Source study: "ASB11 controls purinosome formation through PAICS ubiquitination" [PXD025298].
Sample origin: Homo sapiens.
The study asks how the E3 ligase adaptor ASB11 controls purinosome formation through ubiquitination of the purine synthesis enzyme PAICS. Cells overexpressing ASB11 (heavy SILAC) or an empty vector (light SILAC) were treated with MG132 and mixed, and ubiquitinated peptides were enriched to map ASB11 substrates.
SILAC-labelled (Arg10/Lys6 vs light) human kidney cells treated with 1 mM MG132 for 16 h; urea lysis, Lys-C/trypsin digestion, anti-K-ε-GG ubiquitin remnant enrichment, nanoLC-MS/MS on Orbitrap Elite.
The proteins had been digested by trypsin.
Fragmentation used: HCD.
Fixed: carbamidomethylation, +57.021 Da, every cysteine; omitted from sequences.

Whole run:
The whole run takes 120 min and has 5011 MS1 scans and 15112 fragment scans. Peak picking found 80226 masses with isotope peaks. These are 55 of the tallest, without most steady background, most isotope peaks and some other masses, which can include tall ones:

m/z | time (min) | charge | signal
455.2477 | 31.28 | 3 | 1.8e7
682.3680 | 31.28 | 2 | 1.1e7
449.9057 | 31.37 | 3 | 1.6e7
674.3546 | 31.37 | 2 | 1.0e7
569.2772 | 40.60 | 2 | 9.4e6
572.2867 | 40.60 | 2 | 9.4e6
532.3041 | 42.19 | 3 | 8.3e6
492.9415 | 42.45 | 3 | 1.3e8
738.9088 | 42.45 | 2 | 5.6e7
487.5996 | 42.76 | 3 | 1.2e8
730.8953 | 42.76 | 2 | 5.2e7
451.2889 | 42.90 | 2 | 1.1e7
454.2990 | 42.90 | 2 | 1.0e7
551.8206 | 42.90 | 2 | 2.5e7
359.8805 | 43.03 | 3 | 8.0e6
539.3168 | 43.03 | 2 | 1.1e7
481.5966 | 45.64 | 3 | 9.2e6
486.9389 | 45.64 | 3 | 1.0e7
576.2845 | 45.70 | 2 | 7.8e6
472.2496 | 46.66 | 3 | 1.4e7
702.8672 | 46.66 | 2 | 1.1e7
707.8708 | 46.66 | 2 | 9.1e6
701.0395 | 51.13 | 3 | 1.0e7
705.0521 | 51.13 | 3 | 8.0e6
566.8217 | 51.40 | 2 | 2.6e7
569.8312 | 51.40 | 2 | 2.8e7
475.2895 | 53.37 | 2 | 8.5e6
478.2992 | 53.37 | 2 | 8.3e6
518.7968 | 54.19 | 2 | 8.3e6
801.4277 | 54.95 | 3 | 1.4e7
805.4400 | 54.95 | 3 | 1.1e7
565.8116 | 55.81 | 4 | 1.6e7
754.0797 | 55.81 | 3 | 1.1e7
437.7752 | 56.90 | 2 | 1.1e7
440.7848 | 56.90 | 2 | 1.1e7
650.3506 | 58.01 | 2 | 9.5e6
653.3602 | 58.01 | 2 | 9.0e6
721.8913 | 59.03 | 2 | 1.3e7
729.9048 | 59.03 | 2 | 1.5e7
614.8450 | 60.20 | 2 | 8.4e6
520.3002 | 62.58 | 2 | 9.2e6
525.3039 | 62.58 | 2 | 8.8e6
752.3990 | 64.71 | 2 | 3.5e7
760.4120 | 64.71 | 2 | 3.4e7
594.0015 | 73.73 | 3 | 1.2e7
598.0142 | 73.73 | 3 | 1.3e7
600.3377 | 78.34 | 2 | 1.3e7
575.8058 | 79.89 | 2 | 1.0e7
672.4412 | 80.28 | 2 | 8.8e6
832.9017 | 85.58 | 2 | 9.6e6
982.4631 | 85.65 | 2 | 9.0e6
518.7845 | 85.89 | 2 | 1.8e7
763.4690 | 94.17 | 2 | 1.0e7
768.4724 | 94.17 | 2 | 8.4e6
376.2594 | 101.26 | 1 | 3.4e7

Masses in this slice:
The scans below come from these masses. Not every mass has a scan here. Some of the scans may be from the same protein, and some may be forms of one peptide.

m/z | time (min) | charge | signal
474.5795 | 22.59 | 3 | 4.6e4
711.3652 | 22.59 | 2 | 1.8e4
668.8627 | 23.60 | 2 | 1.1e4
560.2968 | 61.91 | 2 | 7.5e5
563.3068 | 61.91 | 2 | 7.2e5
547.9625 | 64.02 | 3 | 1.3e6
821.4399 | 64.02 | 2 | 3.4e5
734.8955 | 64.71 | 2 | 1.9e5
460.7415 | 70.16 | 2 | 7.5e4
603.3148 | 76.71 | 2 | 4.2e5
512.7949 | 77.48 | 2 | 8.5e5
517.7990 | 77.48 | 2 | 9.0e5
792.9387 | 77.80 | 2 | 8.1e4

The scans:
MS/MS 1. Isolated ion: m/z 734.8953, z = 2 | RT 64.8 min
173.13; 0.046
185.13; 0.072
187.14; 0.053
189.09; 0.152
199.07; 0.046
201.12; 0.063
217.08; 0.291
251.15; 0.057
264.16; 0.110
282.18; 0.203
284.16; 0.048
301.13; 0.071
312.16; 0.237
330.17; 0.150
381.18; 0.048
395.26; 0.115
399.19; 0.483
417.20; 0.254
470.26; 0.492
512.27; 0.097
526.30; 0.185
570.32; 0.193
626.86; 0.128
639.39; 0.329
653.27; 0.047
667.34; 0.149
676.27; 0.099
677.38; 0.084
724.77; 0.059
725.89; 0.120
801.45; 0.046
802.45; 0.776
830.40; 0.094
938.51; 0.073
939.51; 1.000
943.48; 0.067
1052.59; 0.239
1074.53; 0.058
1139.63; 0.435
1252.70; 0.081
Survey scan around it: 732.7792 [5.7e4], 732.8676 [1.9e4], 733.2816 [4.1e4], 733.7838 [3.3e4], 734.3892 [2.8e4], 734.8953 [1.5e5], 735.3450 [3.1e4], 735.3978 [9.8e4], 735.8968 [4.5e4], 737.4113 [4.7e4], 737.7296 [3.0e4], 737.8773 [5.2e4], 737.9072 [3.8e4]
Annotated peaks: 185.13 [y1]; 282.18 [y2]; 395.26 [y3]; 526.30 [y4]; 639.39 [y5]; 802.45 [y6]; 939.51 [y7]; 470.26 [y7++]; 1052.59 [y8]; 1139.63 [y9]; 570.32 [y9++]; 1252.70 [y10]; 626.86 [y10++]; 677.38 [y11++]; 217.08 [b2]; 330.17 [b3]; 417.20 [b4]; 667.34 [b6]; 830.40 [b7]; 943.48 [b8]; 1074.53 [b9]; 199.07 [b2-H2O]; 312.16 [b3-H2O]; 399.19 [b4-H2O]; 512.27 [b5-H2O]; 189.09 [a2]; 725.89 [precursor-H2O++]; 173.13 [internal LS-CO]; 201.12 [internal LS]; 251.15 [internal IH]; 301.13 [internal HY]
Best match: DTLSIHYLMLPR[+10.0083] (0.99)
Source protein: Isoleucine--tRNA ligase, cytoplasmic (IARS1, P41252)

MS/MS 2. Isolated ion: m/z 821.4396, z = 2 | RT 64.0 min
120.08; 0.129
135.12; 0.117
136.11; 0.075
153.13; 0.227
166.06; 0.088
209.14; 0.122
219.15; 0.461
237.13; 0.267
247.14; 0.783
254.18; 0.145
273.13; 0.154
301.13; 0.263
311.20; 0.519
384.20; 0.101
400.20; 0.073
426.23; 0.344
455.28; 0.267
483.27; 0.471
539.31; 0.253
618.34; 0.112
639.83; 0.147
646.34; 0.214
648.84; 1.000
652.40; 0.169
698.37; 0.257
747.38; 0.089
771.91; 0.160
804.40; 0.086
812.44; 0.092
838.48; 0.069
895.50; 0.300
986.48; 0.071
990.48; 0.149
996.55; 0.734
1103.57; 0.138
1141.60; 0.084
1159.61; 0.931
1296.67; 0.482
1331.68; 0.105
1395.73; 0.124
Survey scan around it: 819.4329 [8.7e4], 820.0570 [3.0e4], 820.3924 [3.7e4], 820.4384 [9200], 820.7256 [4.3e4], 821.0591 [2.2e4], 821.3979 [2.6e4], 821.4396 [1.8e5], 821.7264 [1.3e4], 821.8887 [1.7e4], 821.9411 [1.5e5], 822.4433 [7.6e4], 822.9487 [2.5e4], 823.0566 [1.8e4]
Annotated peaks: 153.13 [y1]; 254.18 [y2]; 311.20 [y3]; 426.23 [y4]; 539.31 [y5]; 652.40 [y6]; 838.48 [y7]; 895.50 [y8]; 996.55 [y9]; 1159.61 [y10]; 1296.67 [y11]; 648.84 [y11++]; 1395.73 [y12]; 698.37 [y12++]; 771.91 [y13++]; 247.14 [b2]; 483.27 [b4]; 646.34 [b5]; 747.38 [b6]; 804.40 [b7]; 990.48 [b8]; 1103.57 [b9]; 1331.68 [b11]; 135.12 [y1-H2O]; 136.11 [y1-NH3]; 1141.60 [y10-H2O]; 639.83 [y11-H2O++]; 219.15 [a2]; 455.28 [a4]; 618.34 [a5]; 812.44 [precursor-H2O++]; 209.14 [internal VH-CO]; 237.13 [internal VH]; 273.13 [internal HY-CO]; 301.13 [internal HY]; 384.20 [internal FVH]; 400.20 [internal VHY]; 120.08 [imm(F)]
Best match: VFVHYTGWLLDGTK[+6.0201] (0.99)
Source protein: Peptidyl-prolyl cis-trans isomerase FKBP4 (FKBP4, Q02790)

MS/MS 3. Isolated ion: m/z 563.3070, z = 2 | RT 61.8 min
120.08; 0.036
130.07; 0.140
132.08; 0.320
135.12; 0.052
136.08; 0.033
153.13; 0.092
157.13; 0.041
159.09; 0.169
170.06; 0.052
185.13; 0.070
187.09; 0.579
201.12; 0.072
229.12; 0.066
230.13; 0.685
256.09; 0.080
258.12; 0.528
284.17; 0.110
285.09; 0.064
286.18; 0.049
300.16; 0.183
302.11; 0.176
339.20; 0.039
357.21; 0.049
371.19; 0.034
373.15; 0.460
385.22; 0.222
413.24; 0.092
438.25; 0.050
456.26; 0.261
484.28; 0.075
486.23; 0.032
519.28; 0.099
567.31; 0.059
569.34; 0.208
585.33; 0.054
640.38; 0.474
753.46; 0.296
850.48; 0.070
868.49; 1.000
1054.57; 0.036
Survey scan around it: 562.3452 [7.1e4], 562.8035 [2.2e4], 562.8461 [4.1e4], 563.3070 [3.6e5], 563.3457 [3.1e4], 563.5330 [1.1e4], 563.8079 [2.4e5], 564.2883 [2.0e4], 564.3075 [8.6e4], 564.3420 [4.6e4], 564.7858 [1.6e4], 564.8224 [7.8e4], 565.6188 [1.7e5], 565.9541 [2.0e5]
Annotated peaks: 153.13 [y1]; 284.17 [y2]; 385.22 [y3]; 456.26 [y4]; 569.34 [y5]; 640.38 [y6]; 753.46 [y7]; 868.49 [y8]; 1054.57 [y9]; 258.12 [b2]; 373.15 [b3]; 486.23 [b4]; 135.12 [y1-H2O]; 438.25 [y4-H2O]; 850.48 [y8-H2O]; 519.28 [y9-NH3++]; 230.13 [a2]; 157.13 [internal IA-CO]; 185.13 [internal IA]; 201.12 [internal DI-CO]; 229.12 [internal DI]; 286.18 [internal IAT]; 300.16 [internal DIA]; 302.11 [internal WD]; 357.21 [internal AIAT]; 413.24 [internal DIAI]; 159.09 [imm(W)]
Best match: AWDIAIATMK[+6.0201] (0.99)
Source protein: Peptidyl-prolyl cis-trans isomerase FKBP4 (FKBP4, Q02790)

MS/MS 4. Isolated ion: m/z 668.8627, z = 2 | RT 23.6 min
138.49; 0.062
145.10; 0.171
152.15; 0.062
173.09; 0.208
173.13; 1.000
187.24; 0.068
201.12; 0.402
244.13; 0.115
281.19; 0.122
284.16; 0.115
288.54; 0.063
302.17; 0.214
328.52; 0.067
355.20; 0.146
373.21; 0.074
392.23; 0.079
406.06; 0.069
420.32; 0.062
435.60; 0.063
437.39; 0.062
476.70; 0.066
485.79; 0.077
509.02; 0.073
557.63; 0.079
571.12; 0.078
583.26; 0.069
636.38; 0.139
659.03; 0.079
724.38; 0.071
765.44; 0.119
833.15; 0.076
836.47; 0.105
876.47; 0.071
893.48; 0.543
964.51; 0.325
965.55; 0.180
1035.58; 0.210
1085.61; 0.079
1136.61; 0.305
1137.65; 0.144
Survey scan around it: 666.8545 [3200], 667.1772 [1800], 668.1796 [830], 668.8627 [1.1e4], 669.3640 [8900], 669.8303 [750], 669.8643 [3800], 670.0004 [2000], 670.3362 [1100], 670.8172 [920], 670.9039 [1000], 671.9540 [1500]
Annotated peaks: 281.19 [y2]; 636.38 [y5]; 765.44 [y6]; 836.47 [y7]; 893.48 [y8]; 964.51 [y9]; 1035.58 [y10]; 1136.61 [y11]; 201.12 [b2]; 302.17 [b3]; 373.21 [b4]; 392.23 [y3-NH3]; 876.47 [y8-NH3]; 284.16 [b3-H2O]; 355.20 [b4-H2O]; 173.13 [a2]; 145.10 [internal TA-CO]; 173.09 [internal TA]; 244.13 [internal TAA]
Best match: TVTAAGAENIQQK[+6.0201] (0.99)
Source protein: Sister chromatid cohesion protein PDS5 homolog A (PDS5A, Q29RF7)

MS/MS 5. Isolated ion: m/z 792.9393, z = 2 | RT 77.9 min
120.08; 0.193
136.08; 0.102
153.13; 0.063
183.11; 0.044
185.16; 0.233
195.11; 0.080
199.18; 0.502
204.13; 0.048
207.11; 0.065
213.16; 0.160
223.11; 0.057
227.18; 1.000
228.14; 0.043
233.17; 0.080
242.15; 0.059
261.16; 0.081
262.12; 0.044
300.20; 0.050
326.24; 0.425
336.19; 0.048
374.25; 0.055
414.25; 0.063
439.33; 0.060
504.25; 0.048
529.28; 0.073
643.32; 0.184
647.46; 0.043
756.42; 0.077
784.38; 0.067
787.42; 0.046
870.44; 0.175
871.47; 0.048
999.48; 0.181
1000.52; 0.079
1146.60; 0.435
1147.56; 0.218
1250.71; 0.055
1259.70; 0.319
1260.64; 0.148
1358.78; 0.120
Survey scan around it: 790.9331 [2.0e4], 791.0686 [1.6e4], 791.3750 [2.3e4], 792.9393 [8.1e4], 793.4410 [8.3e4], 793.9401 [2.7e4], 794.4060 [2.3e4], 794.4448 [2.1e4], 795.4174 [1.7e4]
Annotated peaks: 153.13 [y1]; 300.20 [y2]; 414.25 [y3]; 529.28 [y4]; 643.32 [y5]; 756.42 [y6]; 870.44 [y7]; 999.48 [y8]; 227.18 [b2]; 326.24 [b3]; 439.33 [b4]; 199.18 [a2]; 185.16 [internal LV-CO]; 213.16 [internal LV]; 228.14 [internal NI]; 233.17 [internal IF-CO]; 261.16 [internal IF]; 262.12 [internal NF]; 504.25 [internal IFEN]; 120.08 [imm(F)]
Best match: LLVIFENINDNFK[+6.0201] (0.99)
Source protein: Armadillo repeat-containing X-linked protein 3 (ARMCX3, Q9UH62)

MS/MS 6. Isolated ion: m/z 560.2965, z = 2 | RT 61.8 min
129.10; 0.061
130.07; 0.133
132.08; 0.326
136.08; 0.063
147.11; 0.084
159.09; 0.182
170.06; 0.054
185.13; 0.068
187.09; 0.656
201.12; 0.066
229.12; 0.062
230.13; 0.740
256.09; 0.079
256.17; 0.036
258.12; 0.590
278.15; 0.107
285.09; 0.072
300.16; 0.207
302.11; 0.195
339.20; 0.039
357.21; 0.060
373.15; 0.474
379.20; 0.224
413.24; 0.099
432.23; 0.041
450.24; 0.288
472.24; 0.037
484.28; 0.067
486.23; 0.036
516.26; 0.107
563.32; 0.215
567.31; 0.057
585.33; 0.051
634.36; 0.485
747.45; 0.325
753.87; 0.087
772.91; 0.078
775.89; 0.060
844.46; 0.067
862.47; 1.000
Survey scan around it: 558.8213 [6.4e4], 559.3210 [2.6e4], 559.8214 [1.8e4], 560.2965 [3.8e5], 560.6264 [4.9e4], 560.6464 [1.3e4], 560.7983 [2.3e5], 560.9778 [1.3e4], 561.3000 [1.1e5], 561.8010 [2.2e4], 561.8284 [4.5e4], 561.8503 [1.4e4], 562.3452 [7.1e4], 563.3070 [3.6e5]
Compared with scan 3, this peptide measures about 6.02 Da lighter. Shared peaks include that scan's b2, b3 and b4. Moved by the same mass: that scan's y1 to 147.11, y2 to 278.15, y3 to 379.20, y4 to 450.24, y5 to 563.32.
Annotated peaks: 147.11 [y1]; 278.15 [y2]; 379.20 [y3]; 450.24 [y4]; 563.32 [y5]; 634.36 [y6]; 747.45 [y7]; 862.47 [y8]; 258.12 [b2]; 373.15 [b3]; 486.23 [b4]; 129.10 [y1-H2O]; 432.23 [y4-H2O]; 844.46 [y8-H2O]; 516.26 [y9-NH3++]; 230.13 [a2]; 185.13 [internal IA]; 201.12 [internal DI-CO]; 229.12 [internal DI]; 256.17 [internal AIA]; 300.16 [internal DIA]; 302.11 [internal WD]; 357.21 [internal AIAT]; 413.24 [internal DIAI]; 159.09 [imm(W)]
Best match: AWDIAIATMK (0.99)
Source protein: Peptidyl-prolyl cis-trans isomerase FKBP4 (FKBP4, Q02790)

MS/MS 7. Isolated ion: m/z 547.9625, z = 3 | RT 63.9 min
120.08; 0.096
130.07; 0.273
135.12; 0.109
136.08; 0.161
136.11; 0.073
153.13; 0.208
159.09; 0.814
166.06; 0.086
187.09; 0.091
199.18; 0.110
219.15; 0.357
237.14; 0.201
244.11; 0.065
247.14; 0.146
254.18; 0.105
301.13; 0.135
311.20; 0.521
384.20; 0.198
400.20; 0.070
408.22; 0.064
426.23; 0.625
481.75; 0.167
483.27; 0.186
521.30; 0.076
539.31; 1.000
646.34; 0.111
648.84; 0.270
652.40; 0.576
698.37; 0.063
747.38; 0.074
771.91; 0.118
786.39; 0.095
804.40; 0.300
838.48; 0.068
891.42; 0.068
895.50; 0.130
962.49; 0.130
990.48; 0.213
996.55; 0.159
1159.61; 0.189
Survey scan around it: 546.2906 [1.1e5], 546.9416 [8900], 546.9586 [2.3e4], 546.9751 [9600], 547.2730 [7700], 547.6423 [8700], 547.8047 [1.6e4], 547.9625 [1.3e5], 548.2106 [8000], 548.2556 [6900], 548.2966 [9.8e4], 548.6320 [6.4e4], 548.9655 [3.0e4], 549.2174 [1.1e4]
The same neutral mass as scan 2, at another charge and at about the same time. Shared peaks include that scan's y6, y7, y8, y9, y10, y11++, y12++ and y13++.
Annotated peaks: 153.13 [y1]; 254.18 [y2]; 311.20 [y3]; 426.23 [y4]; 539.31 [y5]; 652.40 [y6]; 838.48 [y7]; 895.50 [y8]; 996.55 [y9]; 1159.61 [y10]; 648.84 [y11++]; 698.37 [y12++]; 771.91 [y13++]; 247.14 [b2]; 483.27 [b4]; 646.34 [b5]; 747.38 [b6]; 804.40 [b7]; 990.48 [b8]; 135.12 [y1-H2O]; 136.11 [y1-NH3]; 408.22 [y4-H2O]; 521.30 [y5-H2O]; 786.39 [b7-H2O]; 219.15 [a2]; 962.49 [a8]; 237.14 [internal VH]; 244.11 [internal GW]; 301.13 [internal HY]; 384.20 [internal FVH]; 400.20 [internal VHY]; 120.08 [imm(F)]; 136.08 [imm(Y)]; 159.09 [imm(W)]
Best match: VFVHYTGWLLDGTK[+6.0201] (0.99)
Source protein: Peptidyl-prolyl cis-trans isomerase FKBP4 (FKBP4, Q02790)

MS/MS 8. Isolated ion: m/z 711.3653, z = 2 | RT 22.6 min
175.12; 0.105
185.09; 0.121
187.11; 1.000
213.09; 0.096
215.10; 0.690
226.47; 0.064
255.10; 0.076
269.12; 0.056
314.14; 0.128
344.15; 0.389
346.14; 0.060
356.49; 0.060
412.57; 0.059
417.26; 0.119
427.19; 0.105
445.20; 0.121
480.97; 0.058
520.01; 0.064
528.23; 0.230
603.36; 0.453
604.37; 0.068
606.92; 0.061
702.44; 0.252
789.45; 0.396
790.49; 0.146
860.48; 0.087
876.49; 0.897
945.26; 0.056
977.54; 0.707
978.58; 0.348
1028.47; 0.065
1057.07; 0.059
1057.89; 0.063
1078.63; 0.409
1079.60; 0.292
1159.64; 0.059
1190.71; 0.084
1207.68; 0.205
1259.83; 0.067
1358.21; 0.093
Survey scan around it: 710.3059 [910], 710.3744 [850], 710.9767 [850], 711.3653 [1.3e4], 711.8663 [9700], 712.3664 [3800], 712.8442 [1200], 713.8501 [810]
Annotated peaks: 175.12 [y1]; 417.26 [y2]; 603.36 [y4]; 789.45 [y6]; 876.49 [y7]; 977.54 [y8]; 215.10 [b2]; 344.15 [b3]; 445.20 [b4]; 427.19 [b4-H2O]; 528.23 [b5-H2O]; 187.11 [a2]
Best match: DVETTSSVSVK[+114.0429]R (0.99)
Source protein: BRCA1-A complex subunit RAP80 (UIMC1, Q96RL1)

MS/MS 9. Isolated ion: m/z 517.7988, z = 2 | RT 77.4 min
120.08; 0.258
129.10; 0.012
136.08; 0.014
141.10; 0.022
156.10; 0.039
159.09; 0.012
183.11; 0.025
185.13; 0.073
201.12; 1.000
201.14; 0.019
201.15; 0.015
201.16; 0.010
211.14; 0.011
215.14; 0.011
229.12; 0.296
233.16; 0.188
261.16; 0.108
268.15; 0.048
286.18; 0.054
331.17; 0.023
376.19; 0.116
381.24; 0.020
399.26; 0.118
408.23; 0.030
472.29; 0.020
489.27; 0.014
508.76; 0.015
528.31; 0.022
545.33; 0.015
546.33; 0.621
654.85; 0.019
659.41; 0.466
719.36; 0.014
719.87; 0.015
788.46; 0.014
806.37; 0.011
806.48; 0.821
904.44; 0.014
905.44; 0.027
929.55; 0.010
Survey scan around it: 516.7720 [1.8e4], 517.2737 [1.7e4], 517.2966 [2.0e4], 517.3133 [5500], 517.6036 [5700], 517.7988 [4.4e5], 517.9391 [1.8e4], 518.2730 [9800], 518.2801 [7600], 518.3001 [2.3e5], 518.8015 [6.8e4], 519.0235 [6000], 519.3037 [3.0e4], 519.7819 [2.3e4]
Annotated peaks: 185.13 [y1]; 286.18 [y2]; 399.26 [y3]; 546.33 [y4]; 659.41 [y5]; 806.48 [y6]; 229.12 [b2]; 376.19 [b3]; 489.27 [b4]; 201.12 [a2]; 215.14 [internal IT]; 233.16 [internal IF-CO]; 261.16 [internal IF]; 408.23 [internal FLF]; 120.08 [imm(F)]
Best match: DIFLFITR[+10.0083] (0.99)
Source protein: Sister chromatid cohesion protein PDS5 homolog A (PDS5A, Q29RF7)

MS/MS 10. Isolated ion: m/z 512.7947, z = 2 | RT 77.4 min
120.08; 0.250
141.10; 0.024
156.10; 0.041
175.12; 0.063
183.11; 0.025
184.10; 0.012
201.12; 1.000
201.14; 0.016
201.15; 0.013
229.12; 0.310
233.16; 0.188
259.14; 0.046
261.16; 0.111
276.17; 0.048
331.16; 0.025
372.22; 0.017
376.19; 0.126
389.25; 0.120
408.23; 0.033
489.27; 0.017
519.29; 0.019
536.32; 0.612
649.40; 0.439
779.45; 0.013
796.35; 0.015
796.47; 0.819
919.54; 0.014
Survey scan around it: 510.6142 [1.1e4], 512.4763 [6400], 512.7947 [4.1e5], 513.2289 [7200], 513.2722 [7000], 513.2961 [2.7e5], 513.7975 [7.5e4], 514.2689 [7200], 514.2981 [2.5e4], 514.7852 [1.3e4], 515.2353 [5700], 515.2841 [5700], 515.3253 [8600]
Compared with scan 9, this peptide measures about 10.01 Da lighter. Recurring here: scan 9's b2, b3 and b4. Shifted by that mass: that scan's y1 to 175.12, y2 to 276.17, y3 to 389.25, y4 to 536.32, y5 to 649.40.
Annotated peaks: 175.12 [y1]; 276.17 [y2]; 389.25 [y3]; 536.32 [y4]; 649.40 [y5]; 796.47 [y6]; 229.12 [b2]; 376.19 [b3]; 489.27 [b4]; 259.14 [y2-NH3]; 372.22 [y3-NH3]; 519.29 [y4-NH3]; 779.45 [y6-NH3]; 201.12 [a2]; 233.16 [internal IF-CO]; 261.16 [internal IF]; 408.23 [internal FLF]; 120.08 [imm(F)]
Best match: DIFLFITR (0.99)
Source protein: Sister chromatid cohesion protein PDS5 homolog A (PDS5A, Q29RF7)

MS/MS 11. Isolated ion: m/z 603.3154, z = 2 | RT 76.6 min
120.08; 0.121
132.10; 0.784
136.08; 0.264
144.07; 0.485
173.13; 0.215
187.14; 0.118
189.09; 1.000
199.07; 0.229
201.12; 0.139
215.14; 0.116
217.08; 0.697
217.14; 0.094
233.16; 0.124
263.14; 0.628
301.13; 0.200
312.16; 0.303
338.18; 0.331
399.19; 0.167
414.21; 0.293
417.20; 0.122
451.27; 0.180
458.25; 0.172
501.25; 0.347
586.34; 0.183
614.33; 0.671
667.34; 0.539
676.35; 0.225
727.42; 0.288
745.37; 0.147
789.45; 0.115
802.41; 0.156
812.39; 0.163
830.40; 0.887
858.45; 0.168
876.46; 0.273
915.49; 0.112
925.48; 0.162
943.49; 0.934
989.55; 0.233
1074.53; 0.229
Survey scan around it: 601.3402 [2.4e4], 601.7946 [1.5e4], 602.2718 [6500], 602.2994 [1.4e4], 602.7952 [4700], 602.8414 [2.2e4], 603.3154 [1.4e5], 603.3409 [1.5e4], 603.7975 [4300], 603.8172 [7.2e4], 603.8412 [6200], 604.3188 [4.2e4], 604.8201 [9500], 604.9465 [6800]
Compared with scan 1, the neutral mass is about 263.16 Da lighter. Shared peaks include that scan's b2, b4, b6, b7, b8 and b9. Shifted by that mass: that scan's y3 to 132.10 (y1 here), y4 to 263.14 (y2 here), y7 to 676.35 (y5 here), y9 to 876.46 (y7 here), y10 to 989.55 (y8 here).
Annotated peaks: 132.10 [y1]; 263.14 [y2]; 676.35 [y5]; 876.46 [y7]; 989.55 [y8]; 217.08 [b2]; 417.20 [b4]; 667.34 [b6]; 830.40 [b7]; 943.49 [b8]; 1074.53 [b9]; 858.45 [y7-H2O]; 199.07 [b2-H2O]; 312.16 [b3-H2O]; 399.19 [b4-H2O]; 812.39 [b7-H2O]; 925.48 [b8-H2O]; 189.09 [a2]; 802.41 [a7]; 915.49 [a8]; 173.13 [internal LS-CO]; 187.14 [internal TL-CO]; 201.12 [internal LS]; 215.14 [internal TL]; 301.13 [internal HY]; 338.18 [internal SIH]; 414.21 [internal IHY]; 451.27 [internal LSIH]; 501.25 [internal SIHY]; 136.08 [imm(Y)]
Best match: DTLSIHYLML (0.99)
Source protein: Isoleucine--tRNA ligase, cytoplasmic (IARS1, P41252)

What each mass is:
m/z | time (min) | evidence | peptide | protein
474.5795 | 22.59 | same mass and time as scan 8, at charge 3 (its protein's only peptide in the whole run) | DVETTSSVSVK[+114.0429]R | UIMC1 (rests on one peptide)
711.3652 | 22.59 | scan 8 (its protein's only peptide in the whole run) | DVETTSSVSVK[+114.0429]R | UIMC1 (rests on one peptide)
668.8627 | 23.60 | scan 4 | TVTAAGAENIQQK[+6.0201] | PDS5A
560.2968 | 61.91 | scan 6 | AWDIAIATMK | FKBP4
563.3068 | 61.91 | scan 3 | AWDIAIATMK[+6.0201] | FKBP4
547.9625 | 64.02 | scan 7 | VFVHYTGWLLDGTK[+6.0201] | FKBP4
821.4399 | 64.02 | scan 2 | VFVHYTGWLLDGTK[+6.0201] | FKBP4
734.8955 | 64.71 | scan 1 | DTLSIHYLMLPR[+10.0083] | IARS1
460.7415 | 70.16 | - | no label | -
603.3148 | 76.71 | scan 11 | DTLSIHYLML | IARS1
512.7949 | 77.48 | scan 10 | DIFLFITR | PDS5A
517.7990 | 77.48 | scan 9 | DIFLFITR[+10.0083] | PDS5A
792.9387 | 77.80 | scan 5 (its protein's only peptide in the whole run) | LLVIFENINDNFK[+6.0201] | ARMCX3 (rests on one peptide)

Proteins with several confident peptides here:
- Scans 1 and 11: 2 peptides of Isoleucine--tRNA ligase, cytoplasmic (IARS1, P41252). These scans cover residues 797-808 of its 1262 residues.
- Scans 2, 3, 6 and 7: 2 peptides of Peptidyl-prolyl cis-trans isomerase FKBP4 (FKBP4, Q02790). These scans cover residues 53-66 and 89-98 of its 459 residues.
- Scans 4, 9 and 10: 2 peptides of Sister chromatid cohesion protein PDS5 homolog A (PDS5A, Q29RF7). These scans cover residues 115-122 and 1240-1252 of its 1337 residues.